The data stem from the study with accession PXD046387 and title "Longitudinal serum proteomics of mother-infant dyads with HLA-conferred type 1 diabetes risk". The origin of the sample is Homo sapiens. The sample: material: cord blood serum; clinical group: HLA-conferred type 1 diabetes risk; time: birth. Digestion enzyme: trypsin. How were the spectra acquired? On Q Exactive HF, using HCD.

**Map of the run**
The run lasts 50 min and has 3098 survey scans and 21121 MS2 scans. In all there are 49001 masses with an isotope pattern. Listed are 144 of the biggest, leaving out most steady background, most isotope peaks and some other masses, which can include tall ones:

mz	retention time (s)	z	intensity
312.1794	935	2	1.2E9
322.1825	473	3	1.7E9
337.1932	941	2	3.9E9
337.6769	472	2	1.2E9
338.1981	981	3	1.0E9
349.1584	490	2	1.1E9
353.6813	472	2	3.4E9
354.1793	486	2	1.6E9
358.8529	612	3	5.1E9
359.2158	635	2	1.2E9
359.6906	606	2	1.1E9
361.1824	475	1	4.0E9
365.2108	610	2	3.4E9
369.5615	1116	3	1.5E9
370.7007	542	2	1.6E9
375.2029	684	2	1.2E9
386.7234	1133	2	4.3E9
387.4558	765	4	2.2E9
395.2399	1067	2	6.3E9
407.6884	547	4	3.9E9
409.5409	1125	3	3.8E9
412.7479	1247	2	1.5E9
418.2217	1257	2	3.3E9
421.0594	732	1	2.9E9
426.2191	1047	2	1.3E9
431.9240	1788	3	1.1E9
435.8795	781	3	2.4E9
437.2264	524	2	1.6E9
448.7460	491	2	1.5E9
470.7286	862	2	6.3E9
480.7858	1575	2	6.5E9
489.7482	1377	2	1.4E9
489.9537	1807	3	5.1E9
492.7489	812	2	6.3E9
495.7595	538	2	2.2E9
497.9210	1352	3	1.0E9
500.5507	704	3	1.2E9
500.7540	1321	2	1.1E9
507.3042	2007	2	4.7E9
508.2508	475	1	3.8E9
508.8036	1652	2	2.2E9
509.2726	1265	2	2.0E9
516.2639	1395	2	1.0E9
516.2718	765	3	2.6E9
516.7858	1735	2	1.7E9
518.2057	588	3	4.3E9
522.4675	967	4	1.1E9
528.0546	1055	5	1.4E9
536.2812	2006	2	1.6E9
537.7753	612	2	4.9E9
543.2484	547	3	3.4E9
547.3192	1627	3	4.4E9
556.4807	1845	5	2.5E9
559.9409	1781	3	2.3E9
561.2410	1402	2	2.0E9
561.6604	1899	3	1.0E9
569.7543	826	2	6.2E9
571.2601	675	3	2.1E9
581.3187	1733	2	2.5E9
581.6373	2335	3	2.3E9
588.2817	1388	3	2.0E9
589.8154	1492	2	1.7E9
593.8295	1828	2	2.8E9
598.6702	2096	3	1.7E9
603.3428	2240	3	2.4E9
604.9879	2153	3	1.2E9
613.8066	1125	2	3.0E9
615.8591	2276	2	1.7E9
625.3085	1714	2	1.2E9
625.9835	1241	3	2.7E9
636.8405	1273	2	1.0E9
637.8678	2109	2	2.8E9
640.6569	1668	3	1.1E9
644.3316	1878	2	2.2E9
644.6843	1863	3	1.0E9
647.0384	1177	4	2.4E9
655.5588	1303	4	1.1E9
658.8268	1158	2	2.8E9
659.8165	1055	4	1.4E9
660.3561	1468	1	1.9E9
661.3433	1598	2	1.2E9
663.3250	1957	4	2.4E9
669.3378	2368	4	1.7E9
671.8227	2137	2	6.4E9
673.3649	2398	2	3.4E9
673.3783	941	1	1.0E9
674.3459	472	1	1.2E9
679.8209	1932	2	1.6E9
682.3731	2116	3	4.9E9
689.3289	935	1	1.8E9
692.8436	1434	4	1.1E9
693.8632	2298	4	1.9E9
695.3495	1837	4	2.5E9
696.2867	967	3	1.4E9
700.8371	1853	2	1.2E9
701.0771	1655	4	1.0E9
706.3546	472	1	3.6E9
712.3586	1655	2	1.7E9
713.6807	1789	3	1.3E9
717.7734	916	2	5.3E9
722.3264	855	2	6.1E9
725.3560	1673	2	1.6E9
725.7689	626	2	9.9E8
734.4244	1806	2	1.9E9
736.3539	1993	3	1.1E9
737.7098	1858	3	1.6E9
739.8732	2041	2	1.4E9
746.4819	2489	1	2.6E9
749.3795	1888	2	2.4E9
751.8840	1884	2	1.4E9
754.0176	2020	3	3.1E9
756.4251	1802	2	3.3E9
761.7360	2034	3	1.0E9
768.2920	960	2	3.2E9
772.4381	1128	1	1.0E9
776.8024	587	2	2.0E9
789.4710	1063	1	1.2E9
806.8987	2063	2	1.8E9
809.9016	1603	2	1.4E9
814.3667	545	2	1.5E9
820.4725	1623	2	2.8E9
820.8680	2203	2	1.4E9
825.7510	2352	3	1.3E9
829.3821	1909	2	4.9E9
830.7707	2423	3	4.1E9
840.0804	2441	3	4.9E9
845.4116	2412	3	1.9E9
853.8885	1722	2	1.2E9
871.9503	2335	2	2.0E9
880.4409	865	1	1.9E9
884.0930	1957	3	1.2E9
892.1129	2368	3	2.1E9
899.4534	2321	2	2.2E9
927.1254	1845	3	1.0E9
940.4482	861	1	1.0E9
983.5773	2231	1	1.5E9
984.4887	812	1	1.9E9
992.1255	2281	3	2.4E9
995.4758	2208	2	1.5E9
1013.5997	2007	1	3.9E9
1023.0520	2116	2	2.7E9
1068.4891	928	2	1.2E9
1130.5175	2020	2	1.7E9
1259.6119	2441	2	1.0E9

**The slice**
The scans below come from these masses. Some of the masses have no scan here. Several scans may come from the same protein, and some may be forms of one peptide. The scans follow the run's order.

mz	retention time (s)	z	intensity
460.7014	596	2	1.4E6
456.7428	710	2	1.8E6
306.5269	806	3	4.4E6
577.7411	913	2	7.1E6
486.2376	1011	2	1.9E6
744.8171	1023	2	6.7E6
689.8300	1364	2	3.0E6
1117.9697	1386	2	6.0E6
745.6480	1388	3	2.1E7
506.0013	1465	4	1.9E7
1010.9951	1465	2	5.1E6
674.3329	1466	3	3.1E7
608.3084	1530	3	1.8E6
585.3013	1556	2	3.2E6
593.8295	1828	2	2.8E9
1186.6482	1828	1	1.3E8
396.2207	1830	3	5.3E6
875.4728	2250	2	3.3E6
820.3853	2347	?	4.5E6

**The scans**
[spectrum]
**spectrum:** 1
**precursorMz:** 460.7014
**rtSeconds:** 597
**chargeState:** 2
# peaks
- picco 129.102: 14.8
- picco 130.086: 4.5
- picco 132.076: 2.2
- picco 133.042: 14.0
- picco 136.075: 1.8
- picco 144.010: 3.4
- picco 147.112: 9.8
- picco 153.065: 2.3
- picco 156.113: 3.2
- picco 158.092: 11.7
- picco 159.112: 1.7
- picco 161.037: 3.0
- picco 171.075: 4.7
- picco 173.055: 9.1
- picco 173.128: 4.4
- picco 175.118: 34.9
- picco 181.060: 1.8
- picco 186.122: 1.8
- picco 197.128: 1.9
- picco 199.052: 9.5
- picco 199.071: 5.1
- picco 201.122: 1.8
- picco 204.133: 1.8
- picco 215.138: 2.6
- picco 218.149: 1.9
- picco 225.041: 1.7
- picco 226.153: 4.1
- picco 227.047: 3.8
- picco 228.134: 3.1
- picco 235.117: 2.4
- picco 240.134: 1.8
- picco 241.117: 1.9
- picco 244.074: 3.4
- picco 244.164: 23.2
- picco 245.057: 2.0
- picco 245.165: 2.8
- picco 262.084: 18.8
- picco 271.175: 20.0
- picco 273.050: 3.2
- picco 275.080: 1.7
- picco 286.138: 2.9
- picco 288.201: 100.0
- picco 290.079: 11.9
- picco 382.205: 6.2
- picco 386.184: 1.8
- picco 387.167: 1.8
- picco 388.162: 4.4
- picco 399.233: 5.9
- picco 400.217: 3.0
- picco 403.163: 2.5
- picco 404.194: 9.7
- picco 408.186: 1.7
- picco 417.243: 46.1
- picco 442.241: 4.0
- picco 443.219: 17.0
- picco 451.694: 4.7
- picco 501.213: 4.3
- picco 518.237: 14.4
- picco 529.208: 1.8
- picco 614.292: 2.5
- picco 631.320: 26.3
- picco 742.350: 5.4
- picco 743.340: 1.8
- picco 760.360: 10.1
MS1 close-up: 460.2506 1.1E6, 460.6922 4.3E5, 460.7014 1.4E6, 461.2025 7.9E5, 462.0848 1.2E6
Best candidate: C[+57.0215]ELNC[+57.0215]PK 99%
Matched peaks: 129.10: y1-18; 130.09: y1-17; 133.04: a1; 147.11: y1; 226.15: y2-18; 244.16: y2; 245.17: y2 isotope; 262.08: a2; 290.08: b2; 386.18: y3-18; 387.17: y3-17; 388.16: int. LNC[+57.0215]; 403.16: b3; 404.19: y3; 451.69: prec-18^2; 501.21: y4-17; 518.24: y4; 614.29: y5-17; 631.32: y5; 742.35: y6-18; 743.34: y6-17; 760.36: y6

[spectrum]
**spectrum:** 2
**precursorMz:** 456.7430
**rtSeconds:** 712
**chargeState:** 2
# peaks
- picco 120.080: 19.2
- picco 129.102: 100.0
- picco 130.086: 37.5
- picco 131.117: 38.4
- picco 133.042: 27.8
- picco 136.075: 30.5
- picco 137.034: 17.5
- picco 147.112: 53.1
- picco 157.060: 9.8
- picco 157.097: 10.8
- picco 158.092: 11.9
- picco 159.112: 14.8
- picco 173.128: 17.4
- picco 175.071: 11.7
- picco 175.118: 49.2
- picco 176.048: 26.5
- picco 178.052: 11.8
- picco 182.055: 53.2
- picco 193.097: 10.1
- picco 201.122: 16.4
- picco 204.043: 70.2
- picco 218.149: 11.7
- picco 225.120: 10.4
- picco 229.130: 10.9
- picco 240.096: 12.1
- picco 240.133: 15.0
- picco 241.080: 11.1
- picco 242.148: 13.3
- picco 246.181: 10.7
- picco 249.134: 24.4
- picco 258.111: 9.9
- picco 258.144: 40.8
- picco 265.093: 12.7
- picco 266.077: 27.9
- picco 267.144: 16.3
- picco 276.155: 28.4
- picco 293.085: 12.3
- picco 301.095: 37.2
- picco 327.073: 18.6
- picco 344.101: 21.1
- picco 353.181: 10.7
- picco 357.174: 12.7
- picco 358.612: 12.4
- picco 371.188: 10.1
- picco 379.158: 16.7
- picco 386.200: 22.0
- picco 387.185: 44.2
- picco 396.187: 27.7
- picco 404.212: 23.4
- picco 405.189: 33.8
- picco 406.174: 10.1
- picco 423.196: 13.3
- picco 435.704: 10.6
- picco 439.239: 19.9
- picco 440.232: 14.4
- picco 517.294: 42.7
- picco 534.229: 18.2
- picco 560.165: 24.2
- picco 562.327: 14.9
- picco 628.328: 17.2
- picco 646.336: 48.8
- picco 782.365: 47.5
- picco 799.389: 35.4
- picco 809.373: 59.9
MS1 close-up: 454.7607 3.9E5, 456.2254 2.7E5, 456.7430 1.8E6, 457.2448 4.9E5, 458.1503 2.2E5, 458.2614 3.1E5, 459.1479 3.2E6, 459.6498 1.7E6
Best candidate: LH[+15.9949]ELQEK 90%
Matched peaks: 129.10: y1-18; 130.09: y1-17; 147.11: y1; 249.13: b2-18; 258.14: y2-18; 267.14: b2; 276.16: y2; 353.18: int. ELQ-18; 371.19: int. ELQ; 386.20: y3-18; 387.19: y3-17; 396.19: b3; 404.21: y3; 517.29: y4; 628.33: y5-18; 646.34: y5; 782.37: y6-17; 799.39: y6

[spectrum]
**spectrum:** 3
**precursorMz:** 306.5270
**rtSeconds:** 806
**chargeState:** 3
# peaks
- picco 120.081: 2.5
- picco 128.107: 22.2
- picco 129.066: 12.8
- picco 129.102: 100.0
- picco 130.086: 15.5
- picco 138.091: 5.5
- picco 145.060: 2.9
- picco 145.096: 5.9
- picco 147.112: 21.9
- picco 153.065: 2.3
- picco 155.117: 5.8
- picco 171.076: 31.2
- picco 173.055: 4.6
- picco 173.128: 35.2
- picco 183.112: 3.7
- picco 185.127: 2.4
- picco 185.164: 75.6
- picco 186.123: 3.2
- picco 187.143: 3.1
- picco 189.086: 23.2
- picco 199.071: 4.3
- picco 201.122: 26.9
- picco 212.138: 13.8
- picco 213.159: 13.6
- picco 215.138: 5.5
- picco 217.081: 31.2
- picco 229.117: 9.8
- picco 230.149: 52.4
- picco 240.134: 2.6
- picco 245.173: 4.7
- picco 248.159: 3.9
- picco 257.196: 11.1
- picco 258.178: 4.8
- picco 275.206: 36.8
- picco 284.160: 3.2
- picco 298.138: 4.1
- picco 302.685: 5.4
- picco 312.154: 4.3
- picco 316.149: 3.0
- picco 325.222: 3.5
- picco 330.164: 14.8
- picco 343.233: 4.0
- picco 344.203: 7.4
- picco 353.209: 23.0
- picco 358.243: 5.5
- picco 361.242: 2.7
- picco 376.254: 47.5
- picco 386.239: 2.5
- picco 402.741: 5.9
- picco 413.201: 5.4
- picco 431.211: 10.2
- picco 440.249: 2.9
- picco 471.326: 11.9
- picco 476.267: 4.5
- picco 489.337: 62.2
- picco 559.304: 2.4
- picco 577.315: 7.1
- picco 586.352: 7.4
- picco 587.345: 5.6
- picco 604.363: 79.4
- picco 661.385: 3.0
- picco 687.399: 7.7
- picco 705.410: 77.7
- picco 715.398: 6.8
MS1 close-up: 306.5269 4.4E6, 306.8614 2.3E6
Best candidate: LVTEVTKK 99%
Matched peaks: 129.10: y1-18; 130.09: y1-17; 147.11: y1; 173.13: int. VT-28; 183.11: int. VT-18; 185.16: a2; 201.12: int. VT; 212.14: int. TK-18; 213.16: b2; 229.12: int. EV; 230.15: int. TK; 257.20: y2-18; 258.18: y2-17; 275.21: y2; 302.69: y5^2; 312.15: int. VTE-18; 330.16: int. VTE; 344.20: y6-18^2; 353.21: y6^2; 358.24: y3-18; 376.25: y3; 402.74: y7^2; 431.21: int. TEVT; 586.35: y5-18; 604.36: y5; 687.40: y6-18; 705.41: y6

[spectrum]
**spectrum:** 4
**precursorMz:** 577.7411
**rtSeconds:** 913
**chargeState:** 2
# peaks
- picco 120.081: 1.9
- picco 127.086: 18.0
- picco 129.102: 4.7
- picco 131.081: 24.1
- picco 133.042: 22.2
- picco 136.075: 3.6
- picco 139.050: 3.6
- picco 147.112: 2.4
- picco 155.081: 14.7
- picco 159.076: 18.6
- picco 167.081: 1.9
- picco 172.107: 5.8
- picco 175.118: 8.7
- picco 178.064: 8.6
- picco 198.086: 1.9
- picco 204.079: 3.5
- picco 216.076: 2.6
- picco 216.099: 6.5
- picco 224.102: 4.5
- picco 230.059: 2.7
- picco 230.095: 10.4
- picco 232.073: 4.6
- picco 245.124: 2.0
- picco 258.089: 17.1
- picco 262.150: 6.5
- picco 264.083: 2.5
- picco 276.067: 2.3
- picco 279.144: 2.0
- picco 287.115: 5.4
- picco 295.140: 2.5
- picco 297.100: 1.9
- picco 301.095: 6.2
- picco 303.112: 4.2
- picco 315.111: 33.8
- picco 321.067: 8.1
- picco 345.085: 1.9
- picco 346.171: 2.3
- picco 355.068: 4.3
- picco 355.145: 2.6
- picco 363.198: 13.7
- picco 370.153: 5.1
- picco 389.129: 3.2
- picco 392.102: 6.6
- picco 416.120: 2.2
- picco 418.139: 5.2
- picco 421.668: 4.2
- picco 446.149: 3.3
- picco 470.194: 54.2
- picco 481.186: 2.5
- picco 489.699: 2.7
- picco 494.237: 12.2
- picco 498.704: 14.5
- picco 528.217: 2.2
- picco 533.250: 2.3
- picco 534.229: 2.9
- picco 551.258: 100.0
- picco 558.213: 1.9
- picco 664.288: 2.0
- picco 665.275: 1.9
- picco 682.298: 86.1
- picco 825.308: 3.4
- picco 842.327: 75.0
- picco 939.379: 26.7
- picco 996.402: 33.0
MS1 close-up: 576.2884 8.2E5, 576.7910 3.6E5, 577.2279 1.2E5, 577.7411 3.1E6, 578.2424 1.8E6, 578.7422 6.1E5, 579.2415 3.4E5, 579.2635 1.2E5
Best candidate: SAGPC[+57.0215]MGMTSR 99%
Matched peaks: 127.09: int. GP-28; 131.08: a2; 133.04: imm C(cam); 155.08: int. GP; 159.08: b2; 175.12: y1; 198.09: b3-18; 216.10: b3; 230.10: int. PC[+57.0215]-28; 245.12: y2-17; 258.09: int. PC[+57.0215]; 262.15: y2; 295.14: b4-18; 315.11: int. GPC[+57.0215]; 346.17: y3-17; 363.20: y3; 389.13: int. PC[+57.0215]M; 421.67: y7^2; 446.15: int. GPC[+57.0215]M; 470.19: y8^2; 489.70: y9-18^2; 494.24: y4; 498.70: y9^2; 533.25: y5-18; 551.26: y5; 664.29: y6-18; 665.28: y6-17; 682.30: y6; 825.31: y7-17; 842.33: y7; 939.38: y8; 996.40: y9

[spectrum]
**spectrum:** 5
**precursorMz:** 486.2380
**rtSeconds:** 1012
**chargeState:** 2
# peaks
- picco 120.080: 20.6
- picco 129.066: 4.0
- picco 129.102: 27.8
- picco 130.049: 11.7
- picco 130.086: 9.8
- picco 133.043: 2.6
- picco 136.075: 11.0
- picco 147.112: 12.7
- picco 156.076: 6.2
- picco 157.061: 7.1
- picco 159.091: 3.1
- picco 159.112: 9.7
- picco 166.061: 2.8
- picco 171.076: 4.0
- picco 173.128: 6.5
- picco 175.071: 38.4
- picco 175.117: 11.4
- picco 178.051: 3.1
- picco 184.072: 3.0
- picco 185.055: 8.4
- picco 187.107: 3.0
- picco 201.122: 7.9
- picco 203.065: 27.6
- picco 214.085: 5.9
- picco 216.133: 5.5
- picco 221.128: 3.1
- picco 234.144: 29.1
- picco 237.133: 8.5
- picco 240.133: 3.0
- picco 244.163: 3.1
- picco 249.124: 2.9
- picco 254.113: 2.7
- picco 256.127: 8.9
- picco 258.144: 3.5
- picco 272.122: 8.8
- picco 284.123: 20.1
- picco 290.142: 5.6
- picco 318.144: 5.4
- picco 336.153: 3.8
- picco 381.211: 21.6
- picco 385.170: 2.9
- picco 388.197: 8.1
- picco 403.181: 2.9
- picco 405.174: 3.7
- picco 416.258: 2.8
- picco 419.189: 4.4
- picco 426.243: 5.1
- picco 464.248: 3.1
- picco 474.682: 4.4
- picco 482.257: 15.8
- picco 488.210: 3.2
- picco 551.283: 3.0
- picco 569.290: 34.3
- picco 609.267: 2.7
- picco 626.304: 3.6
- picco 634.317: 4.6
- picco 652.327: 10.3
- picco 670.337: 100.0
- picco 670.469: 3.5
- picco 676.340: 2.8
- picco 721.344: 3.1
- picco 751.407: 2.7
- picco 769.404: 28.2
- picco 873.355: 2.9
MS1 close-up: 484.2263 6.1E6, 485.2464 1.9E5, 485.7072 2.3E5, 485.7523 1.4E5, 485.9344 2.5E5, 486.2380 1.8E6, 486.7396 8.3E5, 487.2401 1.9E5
Best candidate: DSVTSTFSK 99%
Matched peaks: 120.08: imm F; 129.10: y1-18; 130.09: y1-17; 147.11: y1; 159.11: int. SV-28; 173.13: int. VT-28; 175.07: a2; 185.06: b2-18; 187.11: int. SV; 201.12: int. VT; 203.07: b2; 216.13: y2-18; 221.13: int. TF-28; 234.14: y2; 249.12: int. TF; 284.12: b3-18; 318.14: int. STF-18; 336.15: int. STF; 381.21: y3; 385.17: b4-18; 403.18: b4; 464.25: y4-18; 482.26: y4; 551.28: y5-18; 569.29: y5; 652.33: y6-18; 670.34: y6; 769.40: y7

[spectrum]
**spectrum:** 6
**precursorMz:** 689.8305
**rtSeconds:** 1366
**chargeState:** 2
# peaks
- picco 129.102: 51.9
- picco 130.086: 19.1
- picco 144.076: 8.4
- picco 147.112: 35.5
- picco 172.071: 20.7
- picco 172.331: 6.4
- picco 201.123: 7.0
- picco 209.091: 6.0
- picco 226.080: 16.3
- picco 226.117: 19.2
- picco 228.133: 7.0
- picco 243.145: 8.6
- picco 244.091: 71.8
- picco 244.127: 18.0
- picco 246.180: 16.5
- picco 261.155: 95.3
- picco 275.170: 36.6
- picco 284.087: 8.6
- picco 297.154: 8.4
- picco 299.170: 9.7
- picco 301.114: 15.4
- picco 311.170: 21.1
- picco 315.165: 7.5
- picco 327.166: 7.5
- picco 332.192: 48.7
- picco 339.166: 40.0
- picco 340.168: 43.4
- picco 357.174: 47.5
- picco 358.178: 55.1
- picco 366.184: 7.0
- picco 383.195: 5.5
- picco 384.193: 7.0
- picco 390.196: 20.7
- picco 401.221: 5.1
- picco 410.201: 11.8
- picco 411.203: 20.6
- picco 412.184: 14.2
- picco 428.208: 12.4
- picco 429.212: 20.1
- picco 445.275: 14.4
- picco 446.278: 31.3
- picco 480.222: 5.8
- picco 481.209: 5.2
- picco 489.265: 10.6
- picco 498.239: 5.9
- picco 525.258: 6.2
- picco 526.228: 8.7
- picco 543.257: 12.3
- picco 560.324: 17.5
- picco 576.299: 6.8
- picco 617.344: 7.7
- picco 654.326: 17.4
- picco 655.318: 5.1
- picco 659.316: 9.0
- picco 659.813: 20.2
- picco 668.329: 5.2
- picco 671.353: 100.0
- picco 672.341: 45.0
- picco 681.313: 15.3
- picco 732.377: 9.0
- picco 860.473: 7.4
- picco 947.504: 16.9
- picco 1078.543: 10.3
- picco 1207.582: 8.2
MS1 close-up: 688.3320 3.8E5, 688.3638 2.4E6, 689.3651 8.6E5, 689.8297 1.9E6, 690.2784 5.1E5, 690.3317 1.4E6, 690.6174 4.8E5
Best candidate: [+43.0058]-QEMSKDLEEVK 90%
Matched peaks: 129.10: y1-18; 130.09: y1-17; 144.08: a1; 147.11: y1; 172.07: b1; 246.18: y2; 284.09: b2-17; 301.11: b2; 358.18: y6-17^2; 617.34: y5; 681.31: prec-17^2; 732.38: y6; 860.47: y7; 947.50: y8; 1078.54: y9; 1207.58: y10

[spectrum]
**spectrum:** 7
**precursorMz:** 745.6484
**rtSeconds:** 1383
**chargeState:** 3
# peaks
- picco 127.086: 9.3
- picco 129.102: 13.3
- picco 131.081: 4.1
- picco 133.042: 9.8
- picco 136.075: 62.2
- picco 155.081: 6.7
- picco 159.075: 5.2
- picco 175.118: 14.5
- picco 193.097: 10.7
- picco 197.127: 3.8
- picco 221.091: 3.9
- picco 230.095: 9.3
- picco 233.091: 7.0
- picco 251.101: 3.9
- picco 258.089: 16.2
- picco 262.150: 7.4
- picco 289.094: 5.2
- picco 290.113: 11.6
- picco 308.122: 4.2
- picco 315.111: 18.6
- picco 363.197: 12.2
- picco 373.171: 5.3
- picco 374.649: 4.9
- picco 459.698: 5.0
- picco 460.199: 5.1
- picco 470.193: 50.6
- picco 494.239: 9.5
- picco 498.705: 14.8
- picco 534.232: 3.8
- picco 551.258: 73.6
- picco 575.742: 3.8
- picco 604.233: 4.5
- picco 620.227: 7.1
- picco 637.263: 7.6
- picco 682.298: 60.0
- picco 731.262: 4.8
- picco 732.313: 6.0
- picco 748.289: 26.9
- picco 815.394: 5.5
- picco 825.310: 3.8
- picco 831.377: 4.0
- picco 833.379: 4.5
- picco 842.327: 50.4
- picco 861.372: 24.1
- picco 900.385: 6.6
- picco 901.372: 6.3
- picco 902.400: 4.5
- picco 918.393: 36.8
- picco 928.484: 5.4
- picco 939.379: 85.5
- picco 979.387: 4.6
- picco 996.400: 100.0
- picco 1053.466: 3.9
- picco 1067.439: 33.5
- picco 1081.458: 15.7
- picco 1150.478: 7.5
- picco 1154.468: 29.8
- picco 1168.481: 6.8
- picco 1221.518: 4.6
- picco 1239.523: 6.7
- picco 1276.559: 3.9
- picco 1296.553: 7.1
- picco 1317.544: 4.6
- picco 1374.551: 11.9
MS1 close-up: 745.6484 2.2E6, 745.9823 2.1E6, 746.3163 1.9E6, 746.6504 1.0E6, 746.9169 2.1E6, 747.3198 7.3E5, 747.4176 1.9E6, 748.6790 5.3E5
Relative to scan 4, this peptide measures about 1080.46 Da heavier. The peaks in common include scan 4's y4, y5, y6, y7, y8, y8^2, y9 and y9^2. Moved by the same mass: scan 4's b2 to 1239.52 (b11 here), b3 to 1296.55 (b12 here).
Best candidate: KEDSC[+57.0215]QLGYSAGPC[+57.0215]MGMTSR 99%
Matched peaks: 127.09: int. GP-28; 131.08: int. SA-28; 133.04: imm C(cam); 136.08: imm Y; 155.08: int. GP; 159.08: int. SA; 175.12: y1; 193.10: int. GY-28; 221.09: int. GY; 230.10: int. PC[+57.0215]-28; 233.09: int. YS-18; 251.10: int. YS; 258.09: int. PC[+57.0215]; 262.15: y2; 289.09: int. C[+57.0215]Q; 290.11: int. GMT; 308.12: int. GYS; 315.11: int. GPC[+57.0215]; 363.20: y3; 373.17: b3; 374.65: b6^2; 459.70: b8^2; 460.20: b4; 470.19: y8^2; 494.24: y4; 498.71: y9^2; 551.26: y5; 575.74: b10-18^2; 620.23: b5; 682.30: y6; 731.26: b6-17; 748.29: b6; 833.38: a7; 842.33: y7; 861.37: b7; 900.39: b8-18; 901.37: b8-17; 918.39: b8; 939.38: y8; 996.40: y9; 1053.47: a9; 1067.44: y10; 1081.46: b9; 1150.48: b10-18; 1154.47: y11; 1168.48: b10; 1221.52: b11-18; 1239.52: b11; 1296.55: b12; 1374.55: y13

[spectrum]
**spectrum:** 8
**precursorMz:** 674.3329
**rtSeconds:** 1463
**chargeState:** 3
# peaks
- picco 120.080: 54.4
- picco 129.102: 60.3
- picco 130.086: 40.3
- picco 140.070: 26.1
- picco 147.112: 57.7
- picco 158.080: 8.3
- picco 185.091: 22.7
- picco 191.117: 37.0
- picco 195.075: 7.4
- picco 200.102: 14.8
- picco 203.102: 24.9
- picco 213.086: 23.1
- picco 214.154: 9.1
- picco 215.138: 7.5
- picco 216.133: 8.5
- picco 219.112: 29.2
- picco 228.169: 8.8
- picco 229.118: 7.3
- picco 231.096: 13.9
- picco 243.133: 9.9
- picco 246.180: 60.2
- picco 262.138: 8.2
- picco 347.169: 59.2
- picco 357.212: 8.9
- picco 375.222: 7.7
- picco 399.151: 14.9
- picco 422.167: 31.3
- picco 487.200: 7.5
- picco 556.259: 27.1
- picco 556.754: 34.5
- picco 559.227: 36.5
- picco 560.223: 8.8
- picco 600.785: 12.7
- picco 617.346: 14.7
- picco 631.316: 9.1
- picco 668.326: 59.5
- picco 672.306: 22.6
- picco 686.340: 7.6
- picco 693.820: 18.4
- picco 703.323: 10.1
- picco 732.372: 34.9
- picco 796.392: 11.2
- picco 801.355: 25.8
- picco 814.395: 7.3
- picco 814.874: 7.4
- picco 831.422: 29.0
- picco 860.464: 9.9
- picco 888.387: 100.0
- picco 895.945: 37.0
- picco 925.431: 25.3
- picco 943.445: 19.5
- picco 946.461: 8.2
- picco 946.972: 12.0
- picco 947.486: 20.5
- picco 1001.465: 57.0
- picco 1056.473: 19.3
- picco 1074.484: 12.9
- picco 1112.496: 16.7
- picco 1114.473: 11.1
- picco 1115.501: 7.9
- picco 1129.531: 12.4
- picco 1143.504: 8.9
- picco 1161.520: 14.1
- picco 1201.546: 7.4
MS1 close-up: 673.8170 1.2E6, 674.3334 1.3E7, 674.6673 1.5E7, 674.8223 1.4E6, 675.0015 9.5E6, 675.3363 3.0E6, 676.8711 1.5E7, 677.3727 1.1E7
Relative to scan 6, this peptide measures about 642.33 Da heavier. Shared peaks include scan 6's y1, y2, y5, y6, y7 and y8. Moved by the same mass: that scan's b1 to 814.40 (b7 here), b2 to 943.45 (b8 here).
Best candidate: ETEGLRQEMSKDLEEVK 99%
Matched peaks: 129.10: y1-18; 130.09: y1-17; 147.11: y1; 203.10: a2; 213.09: b2-18; 215.14: int. LE-28; 216.13: int. SK; 228.17: y2-18; 229.12: int. DL; 231.10: b2; 243.13: int. LE; 246.18: y2; 347.17: int. MSK; 357.21: y3-18; 375.22: y3; 399.15: b4-18; 487.20: int. DLEE; 617.35: y5; 631.32: y16^3; 668.33: y11^2; 686.34: b6; 693.82: b12-18^2; 732.37: y6; 796.39: b7-18; 814.40: b7; 814.87: b14-18^2; 831.42: y14^2; 860.46: y7; 888.39: b15^2; 895.95: y15^2; 925.43: b8-18; 943.45: b8; 946.46: y16^2; 947.49: y8; 1056.47: b9-18; 1074.48: b9; 1143.50: b10-18; 1161.52: b10

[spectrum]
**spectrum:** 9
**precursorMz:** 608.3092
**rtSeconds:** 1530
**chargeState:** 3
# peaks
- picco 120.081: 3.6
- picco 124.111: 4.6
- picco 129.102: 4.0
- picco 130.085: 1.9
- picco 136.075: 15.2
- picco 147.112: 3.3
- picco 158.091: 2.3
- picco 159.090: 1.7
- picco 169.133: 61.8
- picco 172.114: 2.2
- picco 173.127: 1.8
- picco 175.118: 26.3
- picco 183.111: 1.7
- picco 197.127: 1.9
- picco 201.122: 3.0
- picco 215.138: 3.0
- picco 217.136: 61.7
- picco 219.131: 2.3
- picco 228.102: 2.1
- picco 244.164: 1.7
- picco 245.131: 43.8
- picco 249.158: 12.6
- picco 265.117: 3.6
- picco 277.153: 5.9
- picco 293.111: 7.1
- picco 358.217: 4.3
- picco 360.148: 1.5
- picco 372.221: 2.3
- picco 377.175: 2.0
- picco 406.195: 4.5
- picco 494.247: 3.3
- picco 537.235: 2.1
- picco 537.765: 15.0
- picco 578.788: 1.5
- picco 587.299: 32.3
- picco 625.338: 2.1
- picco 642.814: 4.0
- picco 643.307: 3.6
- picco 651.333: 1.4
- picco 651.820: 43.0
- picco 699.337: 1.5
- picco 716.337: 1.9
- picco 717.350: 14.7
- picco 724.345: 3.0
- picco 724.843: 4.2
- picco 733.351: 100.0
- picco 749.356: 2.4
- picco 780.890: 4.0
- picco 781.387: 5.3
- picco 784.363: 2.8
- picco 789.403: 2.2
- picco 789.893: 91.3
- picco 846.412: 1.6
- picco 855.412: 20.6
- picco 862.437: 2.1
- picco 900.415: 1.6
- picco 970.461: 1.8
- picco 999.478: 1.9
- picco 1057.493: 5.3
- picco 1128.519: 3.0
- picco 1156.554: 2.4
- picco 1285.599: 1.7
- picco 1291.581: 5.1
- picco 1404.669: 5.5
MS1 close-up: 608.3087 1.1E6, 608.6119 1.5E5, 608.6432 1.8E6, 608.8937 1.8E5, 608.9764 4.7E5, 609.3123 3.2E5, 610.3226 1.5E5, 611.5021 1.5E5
Best candidate: LMIYEVSNRPSGVSN[+0.9840]R 98%
Matched peaks: 136.08: imm Y; 158.09: y1-17; 175.12: y1; 217.14: a2; 245.13: b2; 249.16: int. IY-28; 265.12: int. YE-28; 277.15: int. IY; 293.11: int. YE; 358.22: b3; 360.15: y3-17; 377.18: y3; 406.20: int. IYE; 494.25: y9^2; 537.24: int. MIYE; 537.77: y10^2; 578.79: y11-17^2; 587.30: y11^2; 642.81: y12-18^2; 643.31: y12-17^2; 651.82: y12^2; 699.34: y7-18; 717.35: y7; 724.35: y13-18^2; 724.84: y13-17^2; 733.35: y13^2; 780.89: y14-18^2; 781.39: y14-17^2; 789.89: y14^2; 846.41: y15-18^2; 855.41: y15^2; 970.46: y9-17; 1057.49: y10-17; 1156.55: y11-17; 1285.60: y12-17

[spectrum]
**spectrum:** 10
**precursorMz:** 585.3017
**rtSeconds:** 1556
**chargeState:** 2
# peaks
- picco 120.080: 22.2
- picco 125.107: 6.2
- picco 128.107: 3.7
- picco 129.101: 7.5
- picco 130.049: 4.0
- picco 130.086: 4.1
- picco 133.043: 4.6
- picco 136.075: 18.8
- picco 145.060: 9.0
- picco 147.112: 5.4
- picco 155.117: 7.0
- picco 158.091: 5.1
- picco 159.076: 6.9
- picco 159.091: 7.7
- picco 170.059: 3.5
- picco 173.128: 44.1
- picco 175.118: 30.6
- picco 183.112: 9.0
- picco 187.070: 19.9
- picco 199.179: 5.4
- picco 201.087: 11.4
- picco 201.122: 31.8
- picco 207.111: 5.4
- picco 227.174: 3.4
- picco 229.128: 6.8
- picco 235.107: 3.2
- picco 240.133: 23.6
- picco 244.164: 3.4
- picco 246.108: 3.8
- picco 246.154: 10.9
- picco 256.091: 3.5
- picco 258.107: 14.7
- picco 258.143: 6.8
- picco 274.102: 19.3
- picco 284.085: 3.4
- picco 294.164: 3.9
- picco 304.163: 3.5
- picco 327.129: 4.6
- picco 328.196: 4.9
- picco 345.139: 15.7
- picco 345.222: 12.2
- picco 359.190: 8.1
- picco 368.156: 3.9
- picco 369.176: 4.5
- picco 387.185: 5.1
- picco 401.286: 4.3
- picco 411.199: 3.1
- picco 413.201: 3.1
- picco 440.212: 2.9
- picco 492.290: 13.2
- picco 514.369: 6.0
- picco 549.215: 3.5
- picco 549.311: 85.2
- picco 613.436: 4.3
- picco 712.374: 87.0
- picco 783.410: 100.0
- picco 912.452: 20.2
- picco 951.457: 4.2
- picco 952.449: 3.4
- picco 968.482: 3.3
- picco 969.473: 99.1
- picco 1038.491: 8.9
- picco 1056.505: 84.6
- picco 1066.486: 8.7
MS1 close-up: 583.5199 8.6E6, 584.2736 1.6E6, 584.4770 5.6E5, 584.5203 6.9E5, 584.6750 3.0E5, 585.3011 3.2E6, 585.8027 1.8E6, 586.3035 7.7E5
Best candidate: LSGEAYGFVAR 99%
Matched peaks: 120.08: imm F; 136.08: imm Y; 145.06: int. SG; 158.09: y1-17; 159.08: int. GE-28; 173.13: a2; 175.12: y1; 183.11: b2-18; 187.07: int. GE; 201.09: int. EA; 201.12: b2; 207.11: int. AY-28; 229.13: y2-17; 235.11: int. AY; 240.13: b3-18; 246.15: y2; 256.09: int. SGE-18; 258.11: int. GEA; 258.14: b3; 274.10: int. SGE; 304.16: int. GFV; 328.20: y3-17; 345.14: int. SGEA; 345.22: y3; 359.19: a4; 368.16: int. YGF; 369.18: b4-18; 387.19: b4; 440.21: b5-18; 492.29: y4; 549.31: y5; 712.37: y6; 783.41: y7; 912.45: y8; 951.46: y9-18; 952.45: y9-17; 969.47: y9; 1038.49: y10-18; 1056.51: y10

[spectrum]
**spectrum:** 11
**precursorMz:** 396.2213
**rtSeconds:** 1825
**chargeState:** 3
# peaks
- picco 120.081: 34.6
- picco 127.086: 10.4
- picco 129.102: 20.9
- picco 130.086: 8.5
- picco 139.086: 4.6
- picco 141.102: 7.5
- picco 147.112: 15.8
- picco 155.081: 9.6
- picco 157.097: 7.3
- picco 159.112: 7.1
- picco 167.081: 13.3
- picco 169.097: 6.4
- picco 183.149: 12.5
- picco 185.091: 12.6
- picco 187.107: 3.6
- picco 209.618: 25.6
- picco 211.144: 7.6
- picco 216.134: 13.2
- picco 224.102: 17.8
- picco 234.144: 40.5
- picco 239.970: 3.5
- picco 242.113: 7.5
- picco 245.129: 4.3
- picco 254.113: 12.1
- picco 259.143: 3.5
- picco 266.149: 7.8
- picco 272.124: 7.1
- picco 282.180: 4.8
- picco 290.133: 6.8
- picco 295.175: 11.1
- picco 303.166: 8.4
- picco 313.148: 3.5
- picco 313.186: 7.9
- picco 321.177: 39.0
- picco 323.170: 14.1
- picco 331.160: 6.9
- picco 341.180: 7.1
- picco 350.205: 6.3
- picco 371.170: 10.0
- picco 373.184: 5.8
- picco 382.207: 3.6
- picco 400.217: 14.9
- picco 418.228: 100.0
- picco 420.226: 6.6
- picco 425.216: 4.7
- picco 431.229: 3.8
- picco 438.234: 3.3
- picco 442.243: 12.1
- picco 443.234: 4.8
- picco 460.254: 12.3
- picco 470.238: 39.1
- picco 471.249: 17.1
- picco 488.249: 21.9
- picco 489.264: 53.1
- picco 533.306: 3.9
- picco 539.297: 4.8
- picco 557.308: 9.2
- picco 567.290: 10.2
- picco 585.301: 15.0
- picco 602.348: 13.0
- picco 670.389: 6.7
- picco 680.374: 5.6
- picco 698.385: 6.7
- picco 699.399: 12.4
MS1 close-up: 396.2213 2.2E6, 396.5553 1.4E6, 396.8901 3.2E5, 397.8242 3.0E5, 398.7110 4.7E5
Best candidate: GPSVFPLAPSSK 99%
Matched peaks: 120.08: imm F; 127.09: a2; 129.10: y1-18; 130.09: y1-17; 141.10: int. AP-28; 147.11: y1; 155.08: b2; 157.10: int. PS-28; 159.11: int. SV-28; 167.08: int. PS-18; 169.10: int. AP; 183.15: int. PL-28; 185.09: int. PS; 187.11: int. SV; 209.62: y4^2; 211.14: int. PL; 216.13: y2-18; 224.10: b3-18; 234.14: y2; 242.11: b3; 245.13: int. FP; 254.11: int. PSS-18; 272.12: int. PSS; 282.18: int. PLA; 303.17: y3-18; 313.19: a4; 321.18: y3; 323.17: b4-18; 341.18: b4; 350.21: y7^2; 400.22: y4-18; 418.23: y4; 431.23: int. PSVF; 460.25: a5; 470.24: b5-18; 488.25: b5; 489.26: y5; 557.31: a6; 567.29: b6-18; 585.30: b6; 602.35: y6; 670.39: a7; 680.37: b7-18; 698.39: b7; 699.40: y7

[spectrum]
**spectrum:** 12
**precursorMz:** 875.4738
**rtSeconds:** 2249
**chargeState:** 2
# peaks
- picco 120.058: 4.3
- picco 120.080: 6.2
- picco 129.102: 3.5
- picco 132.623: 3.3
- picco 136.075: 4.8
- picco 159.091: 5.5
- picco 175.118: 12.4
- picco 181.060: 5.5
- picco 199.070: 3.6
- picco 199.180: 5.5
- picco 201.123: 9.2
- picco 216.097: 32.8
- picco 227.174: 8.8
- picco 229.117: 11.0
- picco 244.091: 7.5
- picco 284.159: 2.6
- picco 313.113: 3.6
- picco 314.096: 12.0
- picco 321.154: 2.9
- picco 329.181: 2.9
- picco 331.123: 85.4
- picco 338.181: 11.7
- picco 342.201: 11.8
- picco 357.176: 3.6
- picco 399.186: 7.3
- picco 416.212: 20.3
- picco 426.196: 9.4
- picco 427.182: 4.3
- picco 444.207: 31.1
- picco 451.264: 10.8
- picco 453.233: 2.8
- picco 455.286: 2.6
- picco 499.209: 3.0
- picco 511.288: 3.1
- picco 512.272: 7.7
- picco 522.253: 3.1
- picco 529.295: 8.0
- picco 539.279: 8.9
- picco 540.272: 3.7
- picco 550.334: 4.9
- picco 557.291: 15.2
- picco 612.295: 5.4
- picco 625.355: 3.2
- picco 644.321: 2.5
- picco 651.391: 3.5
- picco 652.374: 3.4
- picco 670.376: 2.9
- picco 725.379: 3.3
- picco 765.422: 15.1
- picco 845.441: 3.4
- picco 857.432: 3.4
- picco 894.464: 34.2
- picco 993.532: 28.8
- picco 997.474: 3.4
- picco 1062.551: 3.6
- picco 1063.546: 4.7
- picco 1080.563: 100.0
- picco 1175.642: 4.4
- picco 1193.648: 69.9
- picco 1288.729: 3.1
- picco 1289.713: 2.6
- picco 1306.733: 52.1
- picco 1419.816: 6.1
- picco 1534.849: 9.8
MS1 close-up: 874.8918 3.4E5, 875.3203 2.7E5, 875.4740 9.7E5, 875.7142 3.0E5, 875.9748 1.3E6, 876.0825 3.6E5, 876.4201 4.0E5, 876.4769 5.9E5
Best candidate: SQDILLSVENTVIYR 99%
Matched peaks: 136.08: imm Y; 175.12: y1; 199.07: b2-17; 199.18: int. IL-28; 201.12: int. LS; 216.10: b2; 227.17: int. IL; 229.12: int. DI; 244.09: int. QD; 313.11: b3-18; 314.10: b3-17; 321.15: y2-17; 331.12: b3; 338.18: y2; 342.20: int. DIL; 357.18: int. QDI; 416.21: a4; 426.20: b4-18; 427.18: b4-17; 444.21: b4; 451.26: y3; 455.29: int. DILL; 529.30: a5; 539.28: b5-18; 550.33: y4; 557.29: b5; 670.38: b6; 765.42: y6; 894.46: y7; 993.53: y8; 1062.55: y9-18; 1063.55: y9-17; 1080.56: y9; 1175.64: y10-18; 1193.65: y10; 1288.73: y11-18; 1289.71: y11-17; 1306.73: y11; 1419.82: y12; 1534.85: y13

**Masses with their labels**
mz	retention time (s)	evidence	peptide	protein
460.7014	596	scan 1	C[+57.0215]ELNC[+57.0215]PK	VWF
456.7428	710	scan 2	LH[+15.9949]ELQEK	APOA1
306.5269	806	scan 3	LVTEVTKK	AMBP
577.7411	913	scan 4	SAGPC[+57.0215]MGMTSR	AMBP
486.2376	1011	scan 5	DSVTSTFSK	APOA1
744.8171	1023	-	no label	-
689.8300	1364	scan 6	[+43.0058]-QEMSKDLEEVK	APOA1
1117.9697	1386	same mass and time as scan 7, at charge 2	KEDSC[+57.0215]QLGYSAGPC[+57.0215]MGMTSR	AMBP
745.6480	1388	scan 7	KEDSC[+57.0215]QLGYSAGPC[+57.0215]MGMTSR	AMBP
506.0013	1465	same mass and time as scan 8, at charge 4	ETEGLRQEMSKDLEEVK	APOA1
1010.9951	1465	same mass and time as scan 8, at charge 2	ETEGLRQEMSKDLEEVK	APOA1
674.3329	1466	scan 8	ETEGLRQEMSKDLEEVK	APOA1
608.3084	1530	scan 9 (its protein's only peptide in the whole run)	LMIYEVSNRPSGVSN[+0.9840]R	IGLV2-14 (rests on one peptide)
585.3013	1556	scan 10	LSGEAYGFVAR	VWF
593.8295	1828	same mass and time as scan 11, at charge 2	GPSVFPLAPSSK	Immunoglobulin gamma-1 heavy chain (P0DOX5) (or a close relative)
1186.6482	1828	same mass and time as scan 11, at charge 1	GPSVFPLAPSSK	Immunoglobulin gamma-1 heavy chain (P0DOX5) (or a close relative)
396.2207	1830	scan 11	GPSVFPLAPSSK	Immunoglobulin gamma-1 heavy chain (P0DOX5) (or a close relative)
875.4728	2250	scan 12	SQDILLSVENTVIYR	PROS1
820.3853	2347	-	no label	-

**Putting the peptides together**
- Scans 1 and 10: 2 peptides of von Willebrand factor (VWF, P04275). These scans cover residues 129-139 and 648-654 of its 2813 residues.
- Scans 2, 5, 6 and 8: 4 peptides of Apolipoprotein A-I (APOA1, P02647). These scans cover residues 75-83, 102-118 and 158-164 of its 267 residues.
- Scans 3, 4 and 7: 3 peptides of Protein AMBP (AMBP, P02760). These scans cover residues 220-246 of its 352 residues.